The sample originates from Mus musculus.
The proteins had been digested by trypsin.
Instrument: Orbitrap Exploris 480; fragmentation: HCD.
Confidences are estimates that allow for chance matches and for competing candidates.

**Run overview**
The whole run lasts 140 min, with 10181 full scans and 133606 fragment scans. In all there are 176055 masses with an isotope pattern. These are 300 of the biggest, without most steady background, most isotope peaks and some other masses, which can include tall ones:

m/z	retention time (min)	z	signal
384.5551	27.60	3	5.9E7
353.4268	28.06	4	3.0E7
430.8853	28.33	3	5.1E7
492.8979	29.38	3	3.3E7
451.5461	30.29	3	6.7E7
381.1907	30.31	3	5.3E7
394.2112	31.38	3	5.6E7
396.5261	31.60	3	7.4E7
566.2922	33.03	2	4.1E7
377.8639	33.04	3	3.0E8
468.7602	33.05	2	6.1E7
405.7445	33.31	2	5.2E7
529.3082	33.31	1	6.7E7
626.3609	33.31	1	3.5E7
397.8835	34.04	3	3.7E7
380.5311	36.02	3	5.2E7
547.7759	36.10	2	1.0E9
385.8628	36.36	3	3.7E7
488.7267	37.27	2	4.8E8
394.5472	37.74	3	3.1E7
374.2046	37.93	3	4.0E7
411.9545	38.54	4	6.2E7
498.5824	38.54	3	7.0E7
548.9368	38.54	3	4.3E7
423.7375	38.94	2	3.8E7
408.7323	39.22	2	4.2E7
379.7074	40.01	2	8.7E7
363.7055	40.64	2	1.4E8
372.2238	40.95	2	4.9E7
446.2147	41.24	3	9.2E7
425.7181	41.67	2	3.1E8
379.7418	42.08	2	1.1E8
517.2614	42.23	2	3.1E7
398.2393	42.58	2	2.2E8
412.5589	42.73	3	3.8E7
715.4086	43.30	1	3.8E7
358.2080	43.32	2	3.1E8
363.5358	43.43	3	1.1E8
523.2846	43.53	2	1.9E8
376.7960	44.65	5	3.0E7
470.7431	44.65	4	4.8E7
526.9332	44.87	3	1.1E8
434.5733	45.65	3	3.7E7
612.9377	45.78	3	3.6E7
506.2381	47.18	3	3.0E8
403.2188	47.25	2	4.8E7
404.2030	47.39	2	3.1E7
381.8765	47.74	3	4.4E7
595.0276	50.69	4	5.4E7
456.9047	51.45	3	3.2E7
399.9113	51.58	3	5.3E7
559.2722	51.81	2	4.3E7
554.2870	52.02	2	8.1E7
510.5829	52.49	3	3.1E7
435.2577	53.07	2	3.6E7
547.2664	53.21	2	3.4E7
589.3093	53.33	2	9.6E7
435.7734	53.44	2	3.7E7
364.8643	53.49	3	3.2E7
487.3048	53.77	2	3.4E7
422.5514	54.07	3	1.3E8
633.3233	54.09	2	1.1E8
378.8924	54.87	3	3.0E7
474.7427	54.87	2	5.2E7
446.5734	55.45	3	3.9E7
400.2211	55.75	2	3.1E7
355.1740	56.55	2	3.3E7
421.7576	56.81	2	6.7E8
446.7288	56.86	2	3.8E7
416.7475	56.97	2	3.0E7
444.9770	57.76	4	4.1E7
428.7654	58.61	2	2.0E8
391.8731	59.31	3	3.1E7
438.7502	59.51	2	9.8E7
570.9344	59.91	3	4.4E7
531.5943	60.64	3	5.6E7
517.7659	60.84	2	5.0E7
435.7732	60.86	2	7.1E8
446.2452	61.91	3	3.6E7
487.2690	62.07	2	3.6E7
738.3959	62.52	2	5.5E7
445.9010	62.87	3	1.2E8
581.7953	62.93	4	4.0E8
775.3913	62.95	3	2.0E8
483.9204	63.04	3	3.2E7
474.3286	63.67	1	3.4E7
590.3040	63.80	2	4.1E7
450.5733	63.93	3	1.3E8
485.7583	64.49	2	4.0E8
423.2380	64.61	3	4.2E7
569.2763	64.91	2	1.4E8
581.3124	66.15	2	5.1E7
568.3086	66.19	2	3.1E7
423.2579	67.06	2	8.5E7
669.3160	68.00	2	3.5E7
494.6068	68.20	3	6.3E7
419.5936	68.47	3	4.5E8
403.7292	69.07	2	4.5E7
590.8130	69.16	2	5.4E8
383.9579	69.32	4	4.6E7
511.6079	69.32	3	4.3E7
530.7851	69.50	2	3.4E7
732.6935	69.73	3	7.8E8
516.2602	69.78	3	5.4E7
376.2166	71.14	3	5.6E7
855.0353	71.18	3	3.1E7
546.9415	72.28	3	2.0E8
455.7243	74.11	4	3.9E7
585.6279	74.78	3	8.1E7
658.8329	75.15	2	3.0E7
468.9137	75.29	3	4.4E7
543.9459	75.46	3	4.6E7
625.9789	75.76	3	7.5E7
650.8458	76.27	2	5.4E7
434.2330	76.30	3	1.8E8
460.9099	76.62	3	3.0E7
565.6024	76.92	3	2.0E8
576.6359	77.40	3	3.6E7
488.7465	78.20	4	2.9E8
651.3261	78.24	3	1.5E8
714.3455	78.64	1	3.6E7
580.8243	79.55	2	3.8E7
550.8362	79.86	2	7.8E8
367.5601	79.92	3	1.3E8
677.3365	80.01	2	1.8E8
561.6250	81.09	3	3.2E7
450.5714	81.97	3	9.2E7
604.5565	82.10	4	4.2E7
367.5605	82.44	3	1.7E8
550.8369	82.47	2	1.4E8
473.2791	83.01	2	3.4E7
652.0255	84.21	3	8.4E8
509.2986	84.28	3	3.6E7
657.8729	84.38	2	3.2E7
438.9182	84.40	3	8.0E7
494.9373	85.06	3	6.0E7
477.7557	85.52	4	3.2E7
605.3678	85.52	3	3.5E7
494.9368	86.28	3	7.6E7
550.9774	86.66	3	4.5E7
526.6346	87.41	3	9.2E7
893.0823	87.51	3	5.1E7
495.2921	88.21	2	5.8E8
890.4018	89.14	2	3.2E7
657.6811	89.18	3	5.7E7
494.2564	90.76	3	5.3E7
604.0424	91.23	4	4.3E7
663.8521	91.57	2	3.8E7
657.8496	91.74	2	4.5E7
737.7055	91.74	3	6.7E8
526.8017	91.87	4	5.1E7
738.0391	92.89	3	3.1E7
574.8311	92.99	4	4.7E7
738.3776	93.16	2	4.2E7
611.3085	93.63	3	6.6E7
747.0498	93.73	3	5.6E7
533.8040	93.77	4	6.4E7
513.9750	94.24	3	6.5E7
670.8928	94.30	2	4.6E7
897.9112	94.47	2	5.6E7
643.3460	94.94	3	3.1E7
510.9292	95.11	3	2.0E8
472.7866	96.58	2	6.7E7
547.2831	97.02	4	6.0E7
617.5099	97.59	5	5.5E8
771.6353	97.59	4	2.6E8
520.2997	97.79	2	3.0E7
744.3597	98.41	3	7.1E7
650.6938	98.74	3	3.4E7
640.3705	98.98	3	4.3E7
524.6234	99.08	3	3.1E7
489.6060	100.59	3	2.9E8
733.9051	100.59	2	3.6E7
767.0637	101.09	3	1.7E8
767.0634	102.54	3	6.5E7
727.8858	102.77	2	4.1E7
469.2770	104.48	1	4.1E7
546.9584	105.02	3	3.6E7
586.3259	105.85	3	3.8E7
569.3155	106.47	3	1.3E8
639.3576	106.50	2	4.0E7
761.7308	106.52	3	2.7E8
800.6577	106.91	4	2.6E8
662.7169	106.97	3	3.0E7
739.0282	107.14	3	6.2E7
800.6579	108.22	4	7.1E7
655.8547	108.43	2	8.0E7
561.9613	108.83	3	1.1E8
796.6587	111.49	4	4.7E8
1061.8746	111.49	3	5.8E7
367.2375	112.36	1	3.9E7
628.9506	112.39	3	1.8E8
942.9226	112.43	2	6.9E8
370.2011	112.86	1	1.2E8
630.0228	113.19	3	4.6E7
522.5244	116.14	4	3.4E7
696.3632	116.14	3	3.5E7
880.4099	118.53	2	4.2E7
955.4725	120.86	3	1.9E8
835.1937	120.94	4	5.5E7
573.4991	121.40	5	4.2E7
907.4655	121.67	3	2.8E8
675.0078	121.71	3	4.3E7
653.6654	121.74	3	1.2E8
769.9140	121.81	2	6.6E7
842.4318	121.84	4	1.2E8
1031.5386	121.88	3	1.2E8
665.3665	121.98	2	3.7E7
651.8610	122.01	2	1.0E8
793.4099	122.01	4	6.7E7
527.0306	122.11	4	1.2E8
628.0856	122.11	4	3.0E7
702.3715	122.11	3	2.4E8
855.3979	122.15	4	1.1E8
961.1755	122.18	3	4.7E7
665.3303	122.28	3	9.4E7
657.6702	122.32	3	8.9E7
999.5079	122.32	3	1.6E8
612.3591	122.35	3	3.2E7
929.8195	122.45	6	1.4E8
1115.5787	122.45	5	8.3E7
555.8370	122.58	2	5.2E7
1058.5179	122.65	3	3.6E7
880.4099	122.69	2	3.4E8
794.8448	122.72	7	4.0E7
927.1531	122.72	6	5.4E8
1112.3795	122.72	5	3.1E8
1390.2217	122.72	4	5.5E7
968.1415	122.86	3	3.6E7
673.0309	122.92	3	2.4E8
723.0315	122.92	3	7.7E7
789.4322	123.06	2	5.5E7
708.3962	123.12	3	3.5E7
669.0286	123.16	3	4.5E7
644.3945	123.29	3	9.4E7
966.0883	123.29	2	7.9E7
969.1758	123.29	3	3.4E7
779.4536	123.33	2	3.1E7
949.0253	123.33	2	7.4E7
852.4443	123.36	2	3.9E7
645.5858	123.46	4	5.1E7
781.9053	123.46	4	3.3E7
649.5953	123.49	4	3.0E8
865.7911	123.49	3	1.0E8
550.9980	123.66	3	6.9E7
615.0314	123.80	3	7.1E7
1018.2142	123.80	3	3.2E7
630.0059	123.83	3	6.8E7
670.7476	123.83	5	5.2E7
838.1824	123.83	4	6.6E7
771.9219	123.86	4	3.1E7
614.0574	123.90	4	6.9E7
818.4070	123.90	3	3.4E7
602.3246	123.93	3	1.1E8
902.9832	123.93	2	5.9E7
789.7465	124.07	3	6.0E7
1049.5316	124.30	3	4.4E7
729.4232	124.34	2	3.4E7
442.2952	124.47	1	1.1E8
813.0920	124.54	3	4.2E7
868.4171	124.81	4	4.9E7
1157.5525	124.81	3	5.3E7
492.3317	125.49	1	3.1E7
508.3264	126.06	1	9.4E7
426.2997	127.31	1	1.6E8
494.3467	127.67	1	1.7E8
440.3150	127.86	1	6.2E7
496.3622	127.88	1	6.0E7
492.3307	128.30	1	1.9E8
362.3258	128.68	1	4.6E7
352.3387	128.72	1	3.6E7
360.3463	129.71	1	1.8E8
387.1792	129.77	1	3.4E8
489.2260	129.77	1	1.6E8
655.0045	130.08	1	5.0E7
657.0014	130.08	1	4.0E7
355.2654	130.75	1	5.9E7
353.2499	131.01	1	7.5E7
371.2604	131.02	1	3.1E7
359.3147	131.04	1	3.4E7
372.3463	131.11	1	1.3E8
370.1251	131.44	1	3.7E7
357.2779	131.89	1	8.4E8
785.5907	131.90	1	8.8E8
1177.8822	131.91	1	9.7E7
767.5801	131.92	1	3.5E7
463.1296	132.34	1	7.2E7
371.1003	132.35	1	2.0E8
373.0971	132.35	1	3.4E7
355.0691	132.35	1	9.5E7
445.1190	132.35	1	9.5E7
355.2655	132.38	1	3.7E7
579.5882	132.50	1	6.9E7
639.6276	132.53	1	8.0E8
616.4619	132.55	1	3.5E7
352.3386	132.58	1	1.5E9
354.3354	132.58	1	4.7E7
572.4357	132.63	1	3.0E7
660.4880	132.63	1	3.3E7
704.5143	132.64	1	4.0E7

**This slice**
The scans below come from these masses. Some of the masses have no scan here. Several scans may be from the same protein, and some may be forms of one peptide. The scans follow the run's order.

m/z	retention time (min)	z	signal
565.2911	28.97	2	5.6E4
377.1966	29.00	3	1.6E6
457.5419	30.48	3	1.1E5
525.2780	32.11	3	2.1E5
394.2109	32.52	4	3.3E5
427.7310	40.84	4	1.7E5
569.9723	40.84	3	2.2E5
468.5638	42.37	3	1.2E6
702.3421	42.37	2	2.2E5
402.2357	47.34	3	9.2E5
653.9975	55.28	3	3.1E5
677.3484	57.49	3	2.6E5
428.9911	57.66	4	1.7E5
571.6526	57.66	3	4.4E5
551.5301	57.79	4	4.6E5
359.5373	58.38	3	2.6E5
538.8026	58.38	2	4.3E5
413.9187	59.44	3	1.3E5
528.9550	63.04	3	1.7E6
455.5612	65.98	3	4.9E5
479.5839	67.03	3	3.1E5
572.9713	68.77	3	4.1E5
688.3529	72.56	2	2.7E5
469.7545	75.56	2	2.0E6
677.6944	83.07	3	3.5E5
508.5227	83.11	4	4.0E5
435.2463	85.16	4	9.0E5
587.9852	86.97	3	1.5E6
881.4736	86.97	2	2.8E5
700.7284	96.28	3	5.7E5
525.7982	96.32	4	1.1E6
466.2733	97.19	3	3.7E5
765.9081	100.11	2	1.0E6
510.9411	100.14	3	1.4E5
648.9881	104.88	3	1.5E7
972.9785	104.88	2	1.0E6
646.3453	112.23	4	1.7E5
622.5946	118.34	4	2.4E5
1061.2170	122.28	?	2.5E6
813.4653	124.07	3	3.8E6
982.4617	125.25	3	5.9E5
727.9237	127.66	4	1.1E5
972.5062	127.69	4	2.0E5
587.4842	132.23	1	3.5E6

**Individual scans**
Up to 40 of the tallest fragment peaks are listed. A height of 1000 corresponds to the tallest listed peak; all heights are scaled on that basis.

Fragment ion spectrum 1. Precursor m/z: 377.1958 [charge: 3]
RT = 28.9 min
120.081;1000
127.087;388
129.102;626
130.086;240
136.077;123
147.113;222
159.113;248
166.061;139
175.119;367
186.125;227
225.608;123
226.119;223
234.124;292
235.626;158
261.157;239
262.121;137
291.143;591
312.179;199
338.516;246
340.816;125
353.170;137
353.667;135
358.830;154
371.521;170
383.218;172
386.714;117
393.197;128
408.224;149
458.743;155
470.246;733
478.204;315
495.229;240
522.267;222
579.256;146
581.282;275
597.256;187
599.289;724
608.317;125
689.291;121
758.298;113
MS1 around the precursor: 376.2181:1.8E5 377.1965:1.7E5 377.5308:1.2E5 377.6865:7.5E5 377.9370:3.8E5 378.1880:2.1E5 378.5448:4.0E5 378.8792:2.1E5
Explained peaks:
120.081 immonium F
129.102 y1-H2O+
478.204 b4-NH3+
495.229 b4+
130.086 y1-NH3+
261.157 y2+
226.119 b2-H2O+
147.113 y1+
522.267 y4+
371.521 prec-NH3+++
408.224 y3+
353.170 b6-NH3++
608.317 b5+
386.714 y6++
ID: KDNHLNFNK
Estimated confidence: almost certain
From: Intersectin-1 (Itsn1, Q9Z0R4)

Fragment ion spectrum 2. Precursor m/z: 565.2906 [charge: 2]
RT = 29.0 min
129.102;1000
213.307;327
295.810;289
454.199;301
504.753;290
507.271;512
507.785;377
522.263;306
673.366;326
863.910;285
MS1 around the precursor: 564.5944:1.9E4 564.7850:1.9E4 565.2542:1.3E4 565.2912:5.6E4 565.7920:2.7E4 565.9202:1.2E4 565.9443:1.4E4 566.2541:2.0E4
Explained peaks:
129.102 y1-H2O+
522.263 y4+
ID: KDNHLNFNK
Estimated confidence: about even
From: Intersectin-1 (Itsn1, Q9Z0R4), if the peptide is right

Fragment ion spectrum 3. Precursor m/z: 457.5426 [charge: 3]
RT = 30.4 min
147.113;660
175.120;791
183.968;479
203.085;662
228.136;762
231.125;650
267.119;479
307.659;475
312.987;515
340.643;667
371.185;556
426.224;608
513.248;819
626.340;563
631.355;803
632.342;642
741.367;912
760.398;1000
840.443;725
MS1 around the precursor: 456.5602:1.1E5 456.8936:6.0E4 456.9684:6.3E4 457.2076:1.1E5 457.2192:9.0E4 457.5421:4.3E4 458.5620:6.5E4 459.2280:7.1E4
Explained peaks:
741.367 y6+
513.248 y4+
175.120 y1+
840.443 y7+
426.224 y3+
626.340 y5+
371.185 y6++
ID: M[Oxidation]MNHVDLSHNR at M+1
Estimated confidence: more likely than not
Next best: MM[Oxidation]NHVDLSHNR at M+1, less likely
Same sequence; the site is what is uncertain.
From: CD180 antigen (Cd180, Q62192)

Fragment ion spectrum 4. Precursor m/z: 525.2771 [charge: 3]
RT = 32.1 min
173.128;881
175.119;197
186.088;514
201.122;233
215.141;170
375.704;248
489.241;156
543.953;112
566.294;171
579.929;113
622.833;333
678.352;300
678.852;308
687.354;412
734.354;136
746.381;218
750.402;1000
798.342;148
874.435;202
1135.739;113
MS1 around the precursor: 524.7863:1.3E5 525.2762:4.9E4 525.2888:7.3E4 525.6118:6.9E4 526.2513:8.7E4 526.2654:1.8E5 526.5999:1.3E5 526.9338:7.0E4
Explained peaks:
173.128 a2+
687.354 y11++
622.833 y10++
678.852 y11-NH3++
678.352 y11-H2O++
201.122 b2+
746.381 y6+
874.435 y7+
175.119 y1+
566.294 y9++
489.241 y4+
ID: SLELEKQKEDAQR
Estimated confidence: almost certain
From: Intersectin-1 (Itsn1, Q9Z0R4)

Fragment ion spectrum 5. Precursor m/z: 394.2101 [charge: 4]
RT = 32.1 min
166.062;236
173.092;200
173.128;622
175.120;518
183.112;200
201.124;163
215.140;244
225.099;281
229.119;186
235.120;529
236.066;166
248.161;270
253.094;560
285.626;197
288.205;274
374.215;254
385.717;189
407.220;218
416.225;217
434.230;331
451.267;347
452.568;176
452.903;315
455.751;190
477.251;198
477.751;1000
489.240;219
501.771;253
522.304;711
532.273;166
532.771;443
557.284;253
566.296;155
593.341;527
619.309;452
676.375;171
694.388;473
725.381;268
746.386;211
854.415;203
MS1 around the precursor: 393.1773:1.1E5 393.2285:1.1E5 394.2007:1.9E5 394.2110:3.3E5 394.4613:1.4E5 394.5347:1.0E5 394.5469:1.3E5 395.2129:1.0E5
The same neutral mass as scan 4, in a different charge state and at about the same time. Recurring here: scan 4's b2+, y1+, y4+, y6+ and y9++.
Explained peaks:
173.128 a2+
175.120 y1+
374.215 y3+
501.771 y8++
557.284 y9-H2O++
489.240 y4+
746.386 y6+
183.112 b2-H2O+
201.124 b2+
566.296 y9++
ID: SLELEKQKEDAQR
Estimated confidence: almost certain
From: Intersectin-1 (Itsn1, Q9Z0R4)
Probable co-eluting peptide: DHPHTAAYLR (3+), giving b2+ 253.094, y2+ 288.205, y3+ 451.267, y4+ 522.304, y5+ 593.341, y6+ 694.388

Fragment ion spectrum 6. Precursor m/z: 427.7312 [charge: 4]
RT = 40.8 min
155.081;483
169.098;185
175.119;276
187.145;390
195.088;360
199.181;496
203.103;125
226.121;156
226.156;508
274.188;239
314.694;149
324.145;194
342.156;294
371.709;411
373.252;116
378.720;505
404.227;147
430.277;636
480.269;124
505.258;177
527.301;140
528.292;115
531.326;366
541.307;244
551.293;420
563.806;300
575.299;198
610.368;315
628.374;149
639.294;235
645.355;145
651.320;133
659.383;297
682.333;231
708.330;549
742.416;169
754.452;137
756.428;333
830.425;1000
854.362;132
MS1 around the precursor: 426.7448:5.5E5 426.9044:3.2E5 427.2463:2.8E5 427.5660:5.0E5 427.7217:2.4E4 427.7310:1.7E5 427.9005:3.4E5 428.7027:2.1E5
Explained peaks:
430.277 y4+
199.181 a2+
531.326 y5+
610.368 y6-H2O+
175.119 y1+
274.188 y2+
505.258 b9++
314.694 y6++
628.374 y6+
404.227 b7++
373.252 y3+
ID: LIGHEEKDSAPTGVVR
Estimated confidence: almost certain
From: Immunity-related GTPase family M protein 2 (Irgm2, A0A140LIF8)

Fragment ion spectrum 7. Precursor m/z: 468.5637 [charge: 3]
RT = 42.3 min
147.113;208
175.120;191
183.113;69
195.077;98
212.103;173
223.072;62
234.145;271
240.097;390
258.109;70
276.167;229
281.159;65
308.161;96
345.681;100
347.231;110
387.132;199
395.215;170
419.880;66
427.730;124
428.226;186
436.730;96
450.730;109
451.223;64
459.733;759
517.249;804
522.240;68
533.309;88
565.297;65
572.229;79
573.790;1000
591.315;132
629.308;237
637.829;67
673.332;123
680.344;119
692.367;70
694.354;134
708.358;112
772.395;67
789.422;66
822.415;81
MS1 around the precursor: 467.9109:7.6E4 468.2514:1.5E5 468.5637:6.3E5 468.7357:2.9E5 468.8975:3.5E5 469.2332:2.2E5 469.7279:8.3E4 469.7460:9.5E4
Explained peaks:
573.790 y9++
517.249 y8++
459.733 y7++
240.097 b2-H2O+
629.308 y10-NH3++
276.167 y2+
175.120 y1+
395.215 y6++
673.332 y5-NH3+
450.730 y7-H2O++
345.681 y5++
258.109 b2+
637.829 y10++
772.395 y6-NH3+
789.422 y6+
281.159 y4++
451.223 y7-NH3++
ID: EQLDEVERETR
Estimated confidence: almost certain
From: Intersectin-1 (Itsn1, Q9Z0R4)

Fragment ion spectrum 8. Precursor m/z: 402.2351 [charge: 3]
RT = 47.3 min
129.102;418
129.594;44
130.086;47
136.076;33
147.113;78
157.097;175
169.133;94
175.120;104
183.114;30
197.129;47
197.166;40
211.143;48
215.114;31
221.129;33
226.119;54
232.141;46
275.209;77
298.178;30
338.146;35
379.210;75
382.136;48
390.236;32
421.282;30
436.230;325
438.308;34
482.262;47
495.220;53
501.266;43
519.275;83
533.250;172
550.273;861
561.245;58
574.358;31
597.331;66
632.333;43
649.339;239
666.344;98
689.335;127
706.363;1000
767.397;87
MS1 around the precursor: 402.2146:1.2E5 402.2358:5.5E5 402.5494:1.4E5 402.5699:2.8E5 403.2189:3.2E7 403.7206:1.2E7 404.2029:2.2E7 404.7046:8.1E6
Explained peaks:
129.102 y1-H2O+
666.344 y5+
767.397 y6+
519.275 y4+
147.113 y1+
275.209 y2+
211.143 b4-NH3++
482.262 y8++
130.086 y1-NH3+
129.594 y2-NH3++
501.266 y4-H2O+
438.308 b4+
390.236 y3+
421.282 b4-NH3+
ID: KLPVTFEDKK
Estimated confidence: highly likely
From: Intersectin-1 (Itsn1, Q9Z0R4)
Probable co-eluting peptide: VGVNGFGR (2+), giving b2+ 157.097, y1+ 175.120, y2+ 232.141, y3+ 379.210, y4+ 436.230, y5+ 550.273, y6+ 649.339, y7+ 706.363

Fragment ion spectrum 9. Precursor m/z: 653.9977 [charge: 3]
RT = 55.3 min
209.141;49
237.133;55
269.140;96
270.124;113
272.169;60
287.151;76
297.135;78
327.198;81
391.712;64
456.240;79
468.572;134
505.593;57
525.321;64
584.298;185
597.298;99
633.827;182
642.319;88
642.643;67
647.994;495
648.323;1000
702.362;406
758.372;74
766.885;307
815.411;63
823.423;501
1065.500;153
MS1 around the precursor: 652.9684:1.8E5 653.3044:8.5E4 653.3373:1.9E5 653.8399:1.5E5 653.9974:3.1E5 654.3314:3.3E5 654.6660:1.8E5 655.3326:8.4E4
Explained peaks:
648.323 prec-NH3+++
823.423 y13++
647.994 prec-H2O+++
702.362 y11++
766.885 y12++
584.298 y9++
633.827 y10++
327.198 y5++
456.240 y7++
297.135 b2-H2O+
287.151 a2+
758.372 y12-NH3++
391.712 y6++
525.321 y4+
272.169 y2+
237.133 int. HV
209.141 int. HV-CO
ID: QWLEHVQQEEQPRPR
Estimated confidence: almost certain
From: Intersectin-1 (Itsn1, Q9Z0R4)

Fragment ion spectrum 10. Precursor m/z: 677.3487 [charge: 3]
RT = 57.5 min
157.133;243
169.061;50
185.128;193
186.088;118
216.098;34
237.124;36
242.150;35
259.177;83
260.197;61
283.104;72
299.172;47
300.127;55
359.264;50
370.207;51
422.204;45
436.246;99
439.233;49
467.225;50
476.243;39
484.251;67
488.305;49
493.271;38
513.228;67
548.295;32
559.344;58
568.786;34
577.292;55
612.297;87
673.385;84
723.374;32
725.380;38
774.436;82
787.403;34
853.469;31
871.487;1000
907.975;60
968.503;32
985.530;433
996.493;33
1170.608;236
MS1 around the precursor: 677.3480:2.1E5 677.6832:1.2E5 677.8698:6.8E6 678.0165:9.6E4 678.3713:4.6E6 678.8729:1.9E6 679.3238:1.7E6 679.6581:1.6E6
Explained peaks:
907.975 y18++
439.233 b5-H2O+
216.098 b2+
787.403 y15++
723.374 y14++
ID: SQGAIQGRPPYAASAEEVAK
Estimated confidence: about even
From: Constitutive coactivator of PPAR-gamma-like protein 1 (FAM120A, Q6A0A9), if the peptide is right

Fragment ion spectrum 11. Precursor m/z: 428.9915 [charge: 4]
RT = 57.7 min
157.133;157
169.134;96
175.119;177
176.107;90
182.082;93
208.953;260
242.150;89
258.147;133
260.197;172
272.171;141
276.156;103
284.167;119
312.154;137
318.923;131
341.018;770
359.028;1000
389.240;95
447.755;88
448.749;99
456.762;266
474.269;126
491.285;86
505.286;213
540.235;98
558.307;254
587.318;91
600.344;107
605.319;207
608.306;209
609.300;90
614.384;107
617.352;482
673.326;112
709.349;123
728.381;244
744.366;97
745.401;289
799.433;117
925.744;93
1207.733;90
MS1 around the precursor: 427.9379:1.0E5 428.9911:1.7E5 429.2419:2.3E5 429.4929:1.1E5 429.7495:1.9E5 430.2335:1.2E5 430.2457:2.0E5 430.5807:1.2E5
Explained peaks:
456.762 b8++
505.286 b9++
605.319 y5+
258.147 y2-H2O+
799.433 b7+
276.156 y2+
389.240 y3+
447.755 b8-H2O++
ID: KIDQEGKIPVDTLEK
Estimated confidence: highly likely
From: Complex I assembly factor ACAD9, mitochondrial (Acad9, Q8JZN5)

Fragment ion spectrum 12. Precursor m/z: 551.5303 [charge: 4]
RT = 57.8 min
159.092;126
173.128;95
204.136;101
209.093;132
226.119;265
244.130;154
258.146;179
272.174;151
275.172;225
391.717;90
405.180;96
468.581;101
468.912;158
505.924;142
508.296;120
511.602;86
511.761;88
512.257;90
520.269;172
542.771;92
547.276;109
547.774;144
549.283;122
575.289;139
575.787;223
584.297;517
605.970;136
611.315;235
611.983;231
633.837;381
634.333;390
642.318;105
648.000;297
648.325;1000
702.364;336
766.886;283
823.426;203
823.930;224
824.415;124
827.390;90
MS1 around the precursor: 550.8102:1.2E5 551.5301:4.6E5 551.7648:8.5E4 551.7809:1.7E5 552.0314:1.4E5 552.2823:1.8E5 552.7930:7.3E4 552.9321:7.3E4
Against scan 9, the neutral mass is about 243.12 Da heavier. The peaks in common include scan 9's y2+, y6++, y9++, y10++, y11++, y12++ and y13++.
Explained peaks:
584.297 y9++
634.333 y10++ iso1
633.837 y10++
702.364 y11++
766.886 y12++
226.119 b2-H2O+
611.315 y14+++
823.930 y13++ iso1
575.787 y9-NH3++
823.426 y13++
520.269 y8++
468.912 y11+++ iso1
244.130 b2+
272.174 y2+
575.289 y9-H2O++
159.092 immonium W
549.283 y13+++
508.296 y4-NH3+
547.276 prec-NH3++++
468.581 y11+++
391.717 y6++
511.761 y8-NH3++
ID: DKQWLEHVQQEEQPRPR
Estimated confidence: almost certain
From: Intersectin-1 (Itsn1, Q9Z0R4)

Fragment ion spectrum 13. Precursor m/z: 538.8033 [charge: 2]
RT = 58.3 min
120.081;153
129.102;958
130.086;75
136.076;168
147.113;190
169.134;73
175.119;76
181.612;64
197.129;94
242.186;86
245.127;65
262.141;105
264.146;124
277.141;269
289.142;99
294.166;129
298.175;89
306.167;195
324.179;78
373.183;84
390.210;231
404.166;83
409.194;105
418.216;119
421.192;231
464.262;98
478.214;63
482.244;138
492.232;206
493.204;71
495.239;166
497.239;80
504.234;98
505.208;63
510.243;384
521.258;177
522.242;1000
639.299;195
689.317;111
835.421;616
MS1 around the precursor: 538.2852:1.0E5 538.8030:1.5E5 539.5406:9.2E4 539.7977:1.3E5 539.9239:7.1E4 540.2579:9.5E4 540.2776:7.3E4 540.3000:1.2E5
Against scan 8, the neutral mass is about 128.09 Da lighter. Shared peaks include that scan's y1+. Moved by the same mass, divided by the ion's charge: scan 8's y3+ to 262.141 (y2+ here), y6+ to 639.299 (y5+ here), y8++ to 418.216 (y7++ here).
Explained peaks:
129.102 y1-H2O+
835.421 y7+
639.299 y5+
147.113 y1+
120.081 immonium F
418.216 y7++
689.317 int. PVTFED
262.141 y2+
298.175 int. PVT
242.186 b2+
130.086 y1-NH3+
ID: KLPVTFEDK
Estimated confidence: highly likely
From: Intersectin-1 (Itsn1, Q9Z0R4) (or a close relative)

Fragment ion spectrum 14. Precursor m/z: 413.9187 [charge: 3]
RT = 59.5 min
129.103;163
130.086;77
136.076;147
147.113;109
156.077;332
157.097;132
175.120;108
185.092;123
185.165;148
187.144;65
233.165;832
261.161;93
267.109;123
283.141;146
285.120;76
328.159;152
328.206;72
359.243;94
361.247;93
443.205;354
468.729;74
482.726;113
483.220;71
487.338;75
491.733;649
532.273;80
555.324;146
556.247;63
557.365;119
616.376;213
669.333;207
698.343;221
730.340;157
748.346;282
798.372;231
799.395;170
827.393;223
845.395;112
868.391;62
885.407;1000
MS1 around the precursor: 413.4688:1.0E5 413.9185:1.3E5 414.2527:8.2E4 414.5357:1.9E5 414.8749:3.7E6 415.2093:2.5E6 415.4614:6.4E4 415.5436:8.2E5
Explained peaks:
129.103 y1-H2O+
555.324 b5+
557.365 y5+
147.113 y1+
361.247 y3+
130.086 y1-NH3+
ID: LRDLGQPVTLK
Estimated confidence: highly likely
From: Hormone-sensitive lipase (Lipe, P54310)
Probable co-eluting peptide: FLPSELRDEH (3+), giving y1+ 156.077, b2+ 261.161, y2+ 285.120, y4+ 556.247, y5+ 669.333, y6+ 798.372, y7+ 885.407

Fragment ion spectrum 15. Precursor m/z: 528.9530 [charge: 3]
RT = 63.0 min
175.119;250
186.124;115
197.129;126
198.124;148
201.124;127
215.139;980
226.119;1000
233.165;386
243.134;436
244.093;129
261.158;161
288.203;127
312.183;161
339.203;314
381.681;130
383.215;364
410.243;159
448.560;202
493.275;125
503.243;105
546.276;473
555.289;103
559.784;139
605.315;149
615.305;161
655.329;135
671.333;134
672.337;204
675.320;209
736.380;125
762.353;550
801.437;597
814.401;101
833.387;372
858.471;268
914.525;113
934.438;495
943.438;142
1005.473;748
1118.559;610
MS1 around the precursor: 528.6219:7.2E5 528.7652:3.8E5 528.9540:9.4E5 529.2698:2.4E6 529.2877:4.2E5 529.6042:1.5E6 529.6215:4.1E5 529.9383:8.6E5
Explained peaks:
801.437 y7+
605.315 y5+
671.333 b6+
201.124 a2+
736.380 y13++
914.525 y8+
ID: IDQEGKIPVDTLEK
Estimated confidence: highly likely
From: Complex I assembly factor ACAD9, mitochondrial (Acad9, Q8JZN5)
Probable co-eluting peptide: LEPQIATASEYAHR (3+), giving y1+ 175.119, b2+ 243.134, y3+ 383.215, y4+ 546.276, y5+ 675.320, y6+ 762.353, y7+ 833.387, y8+ 934.438, y9+ 1005.473, y10+ 1118.559

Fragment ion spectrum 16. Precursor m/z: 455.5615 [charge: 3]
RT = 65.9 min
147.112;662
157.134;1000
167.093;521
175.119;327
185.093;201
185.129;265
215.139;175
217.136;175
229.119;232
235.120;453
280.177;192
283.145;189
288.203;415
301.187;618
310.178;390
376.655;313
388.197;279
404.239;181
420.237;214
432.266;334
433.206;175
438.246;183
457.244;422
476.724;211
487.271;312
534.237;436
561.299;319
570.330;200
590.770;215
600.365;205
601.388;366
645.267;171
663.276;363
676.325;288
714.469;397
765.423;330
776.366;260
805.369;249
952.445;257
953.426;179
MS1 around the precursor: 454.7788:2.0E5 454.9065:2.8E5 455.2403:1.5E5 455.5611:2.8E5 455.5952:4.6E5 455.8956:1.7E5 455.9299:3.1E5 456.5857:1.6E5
Explained peaks:
157.134 a2+
147.112 y1+
534.237 y9++
561.299 y5+
676.325 y6+
185.129 b2+
952.445 y8+
805.369 y7+
590.770 y10++
476.724 y8++
433.206 y4+
ID: ALLDFEDKNGDK
Estimated confidence: almost certain
From: Major vault protein (Mvp, Q9EQK5)

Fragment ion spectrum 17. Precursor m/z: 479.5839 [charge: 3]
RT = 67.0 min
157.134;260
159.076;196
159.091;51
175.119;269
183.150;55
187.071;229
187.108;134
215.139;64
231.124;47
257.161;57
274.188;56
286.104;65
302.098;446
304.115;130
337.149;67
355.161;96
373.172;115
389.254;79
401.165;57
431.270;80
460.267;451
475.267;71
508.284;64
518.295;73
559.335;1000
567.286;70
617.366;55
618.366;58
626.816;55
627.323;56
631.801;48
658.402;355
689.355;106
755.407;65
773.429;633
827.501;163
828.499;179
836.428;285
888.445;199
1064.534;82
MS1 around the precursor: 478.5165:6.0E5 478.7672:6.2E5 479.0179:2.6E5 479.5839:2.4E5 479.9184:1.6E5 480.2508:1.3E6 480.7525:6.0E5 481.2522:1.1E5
Explained peaks:
836.428 y6+
157.134 a2+
689.355 y5+
1064.534 y8+
431.270 y3+
475.267 y7++
567.286 y9-H2O++
627.323 y10++ iso1
626.816 y10++
ID: ALTSDIFEEQRK
Estimated confidence: almost certain
From: Ribosyldihydronicotinamide dehydrogenase [quinone] (Nqo2, Q9JI75)
Probable co-eluting peptide: ADDVVWVR (2+), giving y1+ 175.119, b2+ 187.071, y2+ 274.188, b3+ 302.098, b4+ 401.165, y3+ 460.267, y4+ 559.335, y5+ 658.402, y6+ 773.429

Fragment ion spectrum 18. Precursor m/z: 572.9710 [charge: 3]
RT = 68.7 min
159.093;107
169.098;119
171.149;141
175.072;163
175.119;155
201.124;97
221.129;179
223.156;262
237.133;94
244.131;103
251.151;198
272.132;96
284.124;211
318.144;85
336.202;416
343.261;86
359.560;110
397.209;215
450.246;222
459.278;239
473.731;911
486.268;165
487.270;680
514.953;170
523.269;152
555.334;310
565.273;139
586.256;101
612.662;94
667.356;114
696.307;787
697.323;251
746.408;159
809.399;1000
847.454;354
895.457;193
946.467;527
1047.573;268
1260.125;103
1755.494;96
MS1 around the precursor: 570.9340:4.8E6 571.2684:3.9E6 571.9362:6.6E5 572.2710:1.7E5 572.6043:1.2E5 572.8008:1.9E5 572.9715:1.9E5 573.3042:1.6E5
Explained peaks:
809.399 y6+
473.731 y7++
696.307 y5+
946.467 y7+
336.202 int. VVH
223.156 int. HI-CO
450.246 y3+
251.151 int. HI
175.119 y1+
523.269 y8++
565.273 y4+
201.124 a2+
237.133 int. VH
ID: VETSRVVHIMDFQR
Estimated confidence: highly likely
From: Matrin-3 (Matr3, Q8K310)

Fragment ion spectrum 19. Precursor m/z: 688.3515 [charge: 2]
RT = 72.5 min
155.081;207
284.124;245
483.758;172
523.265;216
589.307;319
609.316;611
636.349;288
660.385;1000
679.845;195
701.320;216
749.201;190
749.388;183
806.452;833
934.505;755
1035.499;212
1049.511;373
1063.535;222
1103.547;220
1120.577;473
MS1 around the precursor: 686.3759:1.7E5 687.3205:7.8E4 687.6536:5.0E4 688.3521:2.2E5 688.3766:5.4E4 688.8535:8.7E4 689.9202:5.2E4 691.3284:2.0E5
Explained peaks:
806.452 y7+
934.505 y8+
609.316 y11++
1120.577 y10+
636.349 y5+
284.124 int. PGE
1063.535 y9+
1103.547 y10-NH3+
523.265 y4+
155.081 int. GP
679.845 prec-NH3++
ID: TGPGEQGLLNAYR
Estimated confidence: almost certain
From: FERM domain-containing protein 8 (Frmd8, Q3UFK8)

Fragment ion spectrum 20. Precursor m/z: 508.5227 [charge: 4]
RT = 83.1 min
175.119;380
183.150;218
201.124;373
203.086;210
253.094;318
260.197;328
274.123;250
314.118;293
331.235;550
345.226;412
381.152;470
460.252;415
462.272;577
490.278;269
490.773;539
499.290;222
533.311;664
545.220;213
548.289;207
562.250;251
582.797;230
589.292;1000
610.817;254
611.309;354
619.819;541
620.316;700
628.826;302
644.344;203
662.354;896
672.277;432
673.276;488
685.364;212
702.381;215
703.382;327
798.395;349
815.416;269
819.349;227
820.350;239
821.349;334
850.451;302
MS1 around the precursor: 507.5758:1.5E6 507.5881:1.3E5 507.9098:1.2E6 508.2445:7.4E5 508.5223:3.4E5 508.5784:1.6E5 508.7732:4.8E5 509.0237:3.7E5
Explained peaks:
662.354 y6+
620.316 b12-NH3++
533.311 y5+
462.272 y4+
331.235 y3+
619.819 b12-H2O++
460.252 y9++
201.124 int. IS
798.395 b7-NH3+
260.197 y2+
628.826 b12++
815.416 b7+
274.123 int. AMA
685.364 b13++
203.086 int. AM
548.289 b10-NH3++
644.344 y6-H2O+
ID: QALHEVHPISSGLEAMALK
Estimated confidence: highly likely
From: E3 ubiquitin-protein ligase CBL (Cbl, P22682)
Probable co-eluting peptide: DHQYQFLEDAVR (3+), giving y1+ 175.119, b2+ 253.094, y3+ 345.226, b3+ 381.152, y5+ 589.292, b5+ 672.277, y6+ 702.381

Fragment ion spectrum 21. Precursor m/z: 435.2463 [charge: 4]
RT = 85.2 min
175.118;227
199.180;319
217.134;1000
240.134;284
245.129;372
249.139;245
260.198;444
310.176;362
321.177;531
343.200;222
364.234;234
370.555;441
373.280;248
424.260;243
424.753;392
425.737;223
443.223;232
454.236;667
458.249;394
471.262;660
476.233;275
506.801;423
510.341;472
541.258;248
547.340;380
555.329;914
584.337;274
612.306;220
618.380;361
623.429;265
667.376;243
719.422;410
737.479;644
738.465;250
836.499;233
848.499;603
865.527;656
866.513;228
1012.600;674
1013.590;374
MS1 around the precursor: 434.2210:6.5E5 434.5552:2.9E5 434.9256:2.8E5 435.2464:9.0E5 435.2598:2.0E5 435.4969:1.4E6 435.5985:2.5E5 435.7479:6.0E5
Explained peaks:
217.134 int. PF-CO
555.329 y9++
1012.600 y8+
865.527 y7+
848.499 y7-NH3+
510.341 y4+
260.198 y2+
370.555 y9+++
506.801 y8++
424.753 y7-NH3++
245.129 int. PF
623.429 y5+
373.280 y3+
364.234 int. LHL
443.223 int. KDAQ
343.200 b3+
612.306 b6-NH3+
ID: VKDAQSPFQNLHLLK
Estimated confidence: almost certain
From: CD180 antigen (Cd180, Q62192)

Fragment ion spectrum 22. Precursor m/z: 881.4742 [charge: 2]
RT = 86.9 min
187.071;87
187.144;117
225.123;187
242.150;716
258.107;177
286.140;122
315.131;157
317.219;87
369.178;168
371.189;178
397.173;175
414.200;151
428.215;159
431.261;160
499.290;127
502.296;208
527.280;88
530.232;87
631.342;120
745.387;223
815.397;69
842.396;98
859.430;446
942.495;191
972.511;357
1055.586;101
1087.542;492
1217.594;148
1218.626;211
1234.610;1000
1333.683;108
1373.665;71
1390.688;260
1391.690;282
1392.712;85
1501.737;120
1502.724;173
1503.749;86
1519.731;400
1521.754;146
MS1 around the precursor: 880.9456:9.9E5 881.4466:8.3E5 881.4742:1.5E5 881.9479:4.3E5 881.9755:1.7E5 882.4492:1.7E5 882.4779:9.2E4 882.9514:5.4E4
Explained peaks:
1218.626 y11+
942.495 y9+
1502.724 b14+
187.144 a2+
1055.586 y10+
ID: TLESLYLGSNHISSIK
Estimated confidence: highly likely
From: CD180 antigen (Cd180, Q62192)
Probable co-eluting peptide: IQEGVFDINNEANGIK (2+), giving b2+ 242.150, y3+ 317.219, b3+ 371.189, b4+ 428.215, y4+ 431.261, y5+ 502.296, b5+ 527.280, y6+ 631.342, y7+ 745.387, y8+ 859.430, y9+ 972.511, y10+ 1087.542, y11+ 1234.610, y12+ 1333.683, y13+ 1390.688, y14+ 1519.731

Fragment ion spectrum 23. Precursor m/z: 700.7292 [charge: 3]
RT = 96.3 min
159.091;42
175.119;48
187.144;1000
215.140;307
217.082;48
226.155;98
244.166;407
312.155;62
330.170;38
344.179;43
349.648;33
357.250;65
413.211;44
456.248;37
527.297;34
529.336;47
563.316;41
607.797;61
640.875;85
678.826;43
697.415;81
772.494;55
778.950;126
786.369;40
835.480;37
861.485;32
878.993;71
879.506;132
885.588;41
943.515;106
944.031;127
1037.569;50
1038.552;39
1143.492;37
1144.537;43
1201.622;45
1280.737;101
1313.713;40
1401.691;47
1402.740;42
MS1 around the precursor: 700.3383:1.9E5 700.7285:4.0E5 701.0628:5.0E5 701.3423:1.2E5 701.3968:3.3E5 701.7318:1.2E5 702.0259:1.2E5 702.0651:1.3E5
Explained peaks:
187.144 a2+
244.166 y2+
215.140 b2+
778.950 y14++
943.515 y17++
1280.737 y12+
226.155 y2-H2O+
640.875 y12++
697.415 y13++
878.993 y16++
357.250 y3+
772.494 y7+
217.082 int. ES
413.211 b4-H2O+
344.179 b3+
885.588 y8+
835.480 y15++
ID: TLESLYLGSNHISSIKLPK
Estimated confidence: almost certain
From: CD180 antigen (Cd180, Q62192)

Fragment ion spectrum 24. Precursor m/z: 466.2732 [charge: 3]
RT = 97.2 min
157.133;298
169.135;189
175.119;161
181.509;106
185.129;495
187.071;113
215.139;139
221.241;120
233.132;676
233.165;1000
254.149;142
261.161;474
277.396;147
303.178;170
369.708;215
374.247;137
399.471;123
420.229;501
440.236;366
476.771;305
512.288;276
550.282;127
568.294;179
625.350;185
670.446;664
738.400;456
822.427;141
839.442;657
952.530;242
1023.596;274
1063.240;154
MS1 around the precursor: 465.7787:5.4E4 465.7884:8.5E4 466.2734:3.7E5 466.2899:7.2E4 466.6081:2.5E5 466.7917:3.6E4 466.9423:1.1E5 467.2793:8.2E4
Explained peaks:
233.165 a2+
839.442 y8+
420.229 y8++
185.129 int. IA
261.161 b2+
738.400 y7+
440.236 y4+
476.771 y9++
157.133 int. IA-CO
512.288 y10++
952.530 y9+
369.708 y7++
568.294 y5+
303.178 y3+
175.119 y1+
822.427 y8-NH3+
215.139 int. LT
374.247 b3+
ID: LFIALTGLQHAGR
Estimated confidence: almost certain
From: Complex I assembly factor ACAD9, mitochondrial (Acad9, Q8JZN5)

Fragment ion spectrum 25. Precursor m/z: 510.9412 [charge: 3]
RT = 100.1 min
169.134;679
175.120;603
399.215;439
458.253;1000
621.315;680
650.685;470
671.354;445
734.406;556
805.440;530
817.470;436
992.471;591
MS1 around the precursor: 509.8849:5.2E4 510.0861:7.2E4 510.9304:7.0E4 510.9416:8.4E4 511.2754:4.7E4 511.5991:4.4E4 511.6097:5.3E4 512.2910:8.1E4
Explained peaks:
458.253 y3+
621.315 y4+
175.120 y1+
734.406 y5+
805.440 y6+
ID: VEGLQAQALYPWR
Estimated confidence: highly likely
From: Intersectin-1 (Itsn1, Q9Z0R4)

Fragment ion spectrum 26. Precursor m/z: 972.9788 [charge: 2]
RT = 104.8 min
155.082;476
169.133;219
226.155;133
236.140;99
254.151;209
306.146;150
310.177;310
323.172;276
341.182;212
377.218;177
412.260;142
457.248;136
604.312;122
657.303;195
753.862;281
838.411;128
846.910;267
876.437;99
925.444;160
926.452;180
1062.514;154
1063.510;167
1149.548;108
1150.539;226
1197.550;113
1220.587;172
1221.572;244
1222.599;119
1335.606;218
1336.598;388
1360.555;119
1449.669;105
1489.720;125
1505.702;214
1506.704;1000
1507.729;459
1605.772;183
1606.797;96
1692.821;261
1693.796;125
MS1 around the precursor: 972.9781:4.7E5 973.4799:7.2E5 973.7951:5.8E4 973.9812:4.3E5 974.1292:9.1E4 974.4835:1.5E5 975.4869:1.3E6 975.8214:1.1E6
Explained peaks:
155.082 b2+
310.177 y2+
323.172 b4-H2O+
1335.606 y11+
1505.702 y13+
341.182 b4+
254.151 b3+
926.452 y7+ iso1
1220.587 y10+
1063.510 y8+ iso1
925.444 y7+
1062.514 y8+
457.248 y3+
226.155 a3+
838.411 y6+
604.312 y4+
1149.548 y9+
236.140 b3-H2O+
ID: GPVSVGIDASHSSFFFYK
Estimated confidence: almost certain
From: Cathepsin S (Ctss, O70370)

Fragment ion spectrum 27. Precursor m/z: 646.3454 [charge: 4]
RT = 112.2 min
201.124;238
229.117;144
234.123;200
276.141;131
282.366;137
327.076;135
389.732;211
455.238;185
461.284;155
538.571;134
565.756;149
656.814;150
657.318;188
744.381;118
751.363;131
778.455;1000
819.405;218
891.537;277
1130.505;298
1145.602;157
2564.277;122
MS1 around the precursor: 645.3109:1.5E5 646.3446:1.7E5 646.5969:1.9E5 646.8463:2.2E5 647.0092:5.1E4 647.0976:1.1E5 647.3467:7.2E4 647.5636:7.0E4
Explained peaks:
778.455 y7+
1130.505 b11+
891.537 y8+
201.124 b2+
389.732 y7++
657.318 b13-H2O++ iso1
455.238 y4+
461.284 int. PLIH
656.814 b13-H2O++
565.756 b11++
229.117 int. DI
ID: ISNDRLGSGDDISVYVIPLIHGNK
Estimated confidence: about even
From: Protein phosphatase 1H (Ppm1h, Q3UYC0), if the peptide is right

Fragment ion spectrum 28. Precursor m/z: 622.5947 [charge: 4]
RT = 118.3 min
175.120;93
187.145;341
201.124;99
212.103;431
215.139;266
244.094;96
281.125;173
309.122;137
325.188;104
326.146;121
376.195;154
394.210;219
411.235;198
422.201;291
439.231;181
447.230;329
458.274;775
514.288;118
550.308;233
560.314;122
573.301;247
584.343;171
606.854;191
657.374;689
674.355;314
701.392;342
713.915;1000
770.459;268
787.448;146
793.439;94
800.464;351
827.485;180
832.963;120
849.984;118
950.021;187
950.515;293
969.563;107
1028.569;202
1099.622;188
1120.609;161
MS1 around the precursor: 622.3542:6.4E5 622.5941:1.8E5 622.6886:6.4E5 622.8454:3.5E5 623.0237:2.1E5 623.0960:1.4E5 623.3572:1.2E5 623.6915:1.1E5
Explained peaks:
187.145 a2+
447.230 y4+
674.355 y6+
950.515 y8+
215.139 b2+
950.021 y17++
1120.609 y10+
376.195 y3+
787.448 y7+
560.314 y5+
849.984 y15++
793.439 y14++
175.120 y1+
ID: LTSSSIEALSHLKGIYLNLASNR
Estimated confidence: almost certain
From: CD180 antigen (Cd180, Q62192)
Probable co-eluting peptide: GGPNIITLADIVKDPVSR (3+), giving b3+ 212.103, b4+ 326.146, b5+ 439.231, y4+ 458.274, y5+ 573.301, y6+ 701.392, y7+ 800.464, y9+ 1028.569

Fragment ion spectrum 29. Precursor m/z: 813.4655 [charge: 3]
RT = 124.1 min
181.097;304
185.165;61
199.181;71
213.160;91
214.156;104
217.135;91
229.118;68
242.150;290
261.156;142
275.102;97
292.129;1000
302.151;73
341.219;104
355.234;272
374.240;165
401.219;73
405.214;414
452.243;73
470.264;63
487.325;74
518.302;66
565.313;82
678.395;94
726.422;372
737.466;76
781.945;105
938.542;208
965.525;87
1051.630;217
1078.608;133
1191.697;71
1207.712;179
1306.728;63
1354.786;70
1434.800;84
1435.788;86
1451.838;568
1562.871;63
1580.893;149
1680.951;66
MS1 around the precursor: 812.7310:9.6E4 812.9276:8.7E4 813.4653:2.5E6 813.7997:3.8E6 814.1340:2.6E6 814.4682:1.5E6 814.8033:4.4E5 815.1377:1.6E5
Explained peaks:
292.129 b2+
1451.838 y13+
405.214 b3+
726.422 y13++
242.150 int. QL
355.234 int. QLL
1051.630 y9+
938.542 y8+
1207.712 y11+
374.240 y3+
1580.893 y14+
261.156 y2+
781.945 y14-H2O++
341.219 int. QLV
214.156 int. QL-CO
275.102 b2-NH3+
213.160 int. LV
1434.800 y13-NH3+
737.466 y6+
487.325 y4+
401.219 int. PFGV
302.151 int. PFG
1354.786 y12+
229.118 int. VE
518.302 b4+
470.264 int. QLVE
1562.871 y14-H2O+
185.165 int. LV-CO
ID: YQLLQLVEPFGVISNHLILNK
Estimated confidence: almost certain
From: Matrin-3 (Matr3, Q8K310)

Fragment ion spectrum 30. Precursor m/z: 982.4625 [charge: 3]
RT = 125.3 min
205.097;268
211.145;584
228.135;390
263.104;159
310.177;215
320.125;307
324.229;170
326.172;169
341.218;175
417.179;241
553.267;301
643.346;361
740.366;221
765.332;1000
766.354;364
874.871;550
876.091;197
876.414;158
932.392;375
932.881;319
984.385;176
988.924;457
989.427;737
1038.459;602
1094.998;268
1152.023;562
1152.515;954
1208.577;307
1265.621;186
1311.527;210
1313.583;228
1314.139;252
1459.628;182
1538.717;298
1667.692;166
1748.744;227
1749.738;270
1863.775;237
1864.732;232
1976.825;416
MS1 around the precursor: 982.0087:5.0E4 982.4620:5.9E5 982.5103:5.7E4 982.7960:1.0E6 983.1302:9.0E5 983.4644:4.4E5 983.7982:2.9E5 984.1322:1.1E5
Explained peaks:
765.332 y6+
1152.515 y19++ iso1
989.427 y16++ iso1
1038.459 y17++
211.145 int. PL
1152.023 y19++
874.871 y14++
988.924 y16++
1976.825 y16+
228.135 int. LN
932.392 y15++
643.346 b6+
1208.577 y20++
320.125 b3+
553.267 y4+
1749.738 y14+ iso1
1094.998 y18++
205.097 b2+
417.179 b4+
1863.775 y15+
1748.744 y14+
740.366 b7-NH3+
310.177 y2+
876.091 y22+++
1459.628 y11+
341.218 int. LLN
324.229 int. PLL
326.172 int. DPL
263.104 int. FD
ID: GFDPLLNLVLDGTMEYMRDPDDQYK
Estimated confidence: almost certain
From: U6 snRNA-associated Sm-like protein LSm7 (Lsm7, Q9CQQ8)

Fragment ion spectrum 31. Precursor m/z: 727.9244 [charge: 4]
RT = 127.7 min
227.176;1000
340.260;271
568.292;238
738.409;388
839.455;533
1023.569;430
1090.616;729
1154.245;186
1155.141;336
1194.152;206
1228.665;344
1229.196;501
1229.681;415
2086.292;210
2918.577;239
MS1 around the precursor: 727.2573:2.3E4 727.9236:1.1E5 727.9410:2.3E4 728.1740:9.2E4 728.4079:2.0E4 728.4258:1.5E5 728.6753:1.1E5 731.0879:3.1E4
Relative to scan 24, this peptide measures about 1511.87 Da heavier. Shared peaks include scan 24's y5+, y7+ and y8+.
Explained peaks:
227.176 b2+
1090.616 y20++
839.455 y8+
1023.569 y10+
738.409 y7+
1228.665 y22++
1155.141 y21++
340.260 b3+
568.292 y5+
ID: ILLIFEGTNEILRLFIALTGLQHAGR
Estimated confidence: highly likely
From: Complex I assembly factor ACAD9, mitochondrial (Acad9, Q8JZN5)

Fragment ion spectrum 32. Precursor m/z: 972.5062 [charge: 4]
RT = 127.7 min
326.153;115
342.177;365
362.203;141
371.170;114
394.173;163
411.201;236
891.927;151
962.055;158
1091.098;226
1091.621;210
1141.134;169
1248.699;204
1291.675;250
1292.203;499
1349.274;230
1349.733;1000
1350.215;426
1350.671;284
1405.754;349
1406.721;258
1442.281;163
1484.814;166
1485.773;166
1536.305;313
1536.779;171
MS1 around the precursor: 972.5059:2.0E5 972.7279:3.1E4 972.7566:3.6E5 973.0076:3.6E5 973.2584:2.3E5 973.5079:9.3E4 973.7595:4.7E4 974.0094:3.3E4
Explained peaks:
342.177 b3+
1405.754 y24++
411.201 b4-H2O+
1091.098 y18++
962.055 y16++
362.203 y3+
ID: NNLSFIETSALDSTNVEEAFKNILTEIYRIVSQK
Estimated confidence: about even
From: Ras-related protein Rab-11B (Rab11b, P46638), if the peptide is right

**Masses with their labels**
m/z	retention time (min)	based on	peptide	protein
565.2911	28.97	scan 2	KDNHLNFNK (uncertain)	Itsn1, if the peptide is right
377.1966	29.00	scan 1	KDNHLNFNK	Itsn1
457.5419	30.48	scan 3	M[Oxidation]MNHVDLSHNR at M+1 (site uncertain)	Cd180
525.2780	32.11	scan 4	SLELEKQKEDAQR	Itsn1
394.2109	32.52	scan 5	SLELEKQKEDAQR	Itsn1
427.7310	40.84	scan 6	LIGHEEKDSAPTGVVR	Irgm2
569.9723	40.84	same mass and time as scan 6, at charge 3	LIGHEEKDSAPTGVVR	Irgm2
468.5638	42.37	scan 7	EQLDEVERETR	Itsn1
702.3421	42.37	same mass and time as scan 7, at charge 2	EQLDEVERETR	Itsn1
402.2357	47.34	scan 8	KLPVTFEDKK	Itsn1
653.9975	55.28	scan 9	QWLEHVQQEEQPRPR	Itsn1
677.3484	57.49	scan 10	SQGAIQGRPPYAASAEEVAK (uncertain)	FAM120A, if the peptide is right
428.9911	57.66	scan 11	KIDQEGKIPVDTLEK	Acad9
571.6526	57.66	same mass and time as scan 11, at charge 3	KIDQEGKIPVDTLEK	Acad9
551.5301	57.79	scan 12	DKQWLEHVQQEEQPRPR	Itsn1
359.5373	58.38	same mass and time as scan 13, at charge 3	KLPVTFEDK	Itsn1 (or a close relative)
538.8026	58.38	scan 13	KLPVTFEDK	Itsn1 (or a close relative)
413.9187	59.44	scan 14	LRDLGQPVTLK	Lipe
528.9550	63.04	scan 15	IDQEGKIPVDTLEK	Acad9
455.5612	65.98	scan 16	ALLDFEDKNGDK	Mvp
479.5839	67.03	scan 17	ALTSDIFEEQRK	Nqo2
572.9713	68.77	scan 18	VETSRVVHIMDFQR	Matr3
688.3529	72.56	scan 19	TGPGEQGLLNAYR	Frmd8
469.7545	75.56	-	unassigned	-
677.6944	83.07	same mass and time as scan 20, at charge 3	QALHEVHPISSGLEAMALK	Cbl
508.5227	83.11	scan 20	QALHEVHPISSGLEAMALK	Cbl
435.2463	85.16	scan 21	VKDAQSPFQNLHLLK	Cd180
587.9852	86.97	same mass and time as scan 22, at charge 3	TLESLYLGSNHISSIK	Cd180
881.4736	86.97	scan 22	TLESLYLGSNHISSIK	Cd180
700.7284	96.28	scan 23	TLESLYLGSNHISSIKLPK	Cd180
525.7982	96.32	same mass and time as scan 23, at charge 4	TLESLYLGSNHISSIKLPK	Cd180
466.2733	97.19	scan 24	LFIALTGLQHAGR	Acad9
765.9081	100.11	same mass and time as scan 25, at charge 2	VEGLQAQALYPWR	Itsn1
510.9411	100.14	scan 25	VEGLQAQALYPWR	Itsn1
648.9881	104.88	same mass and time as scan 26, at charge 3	GPVSVGIDASHSSFFFYK	Ctss
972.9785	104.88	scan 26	GPVSVGIDASHSSFFFYK	Ctss
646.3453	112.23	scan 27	ISNDRLGSGDDISVYVIPLIHGNK (uncertain)	Ppm1h, if the peptide is right
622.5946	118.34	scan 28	LTSSSIEALSHLKGIYLNLASNR	Cd180
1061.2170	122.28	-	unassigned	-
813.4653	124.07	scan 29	YQLLQLVEPFGVISNHLILNK	Matr3
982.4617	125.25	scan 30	GFDPLLNLVLDGTMEYMRDPDDQYK	Lsm7
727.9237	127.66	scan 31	ILLIFEGTNEILRLFIALTGLQHAGR	Acad9
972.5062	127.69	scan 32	NNLSFIETSALDSTNVEEAFKNILTEIYRIVSQK (uncertain)	Rab11b, if the peptide is right
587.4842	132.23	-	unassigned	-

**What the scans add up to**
- Scans 1, 4, 5, 7, 8, 9, 12, 13 and 25: 8 peptides of Intersectin-1 (Itsn1, Q9Z0R4). These scans cover residues 344-353, 583-593, 638-650, 656-672, 906-918 and 921-929 of its 1714 residues. 1 of the peptides could also come from a close relative. Scan 2 may belong here too.
- Scans 3, 21, 22, 23 and 28: 5 peptides of CD180 antigen (Cd180, Q62192). These scans cover residues 150-168, 434-448 and 521-554 of its 661 residues.
- Scans 11, 15, 24 and 31: 4 peptides of Complex I assembly factor ACAD9, mitochondrial (Acad9, Q8JZN5). These scans cover residues 90-104 and 425-450 of its 625 residues.
- Scans 18 and 29: 2 peptides of Matrin-3 (Matr3, Q8K310). These scans cover residues 394-407 and 413-433 of its 846 residues.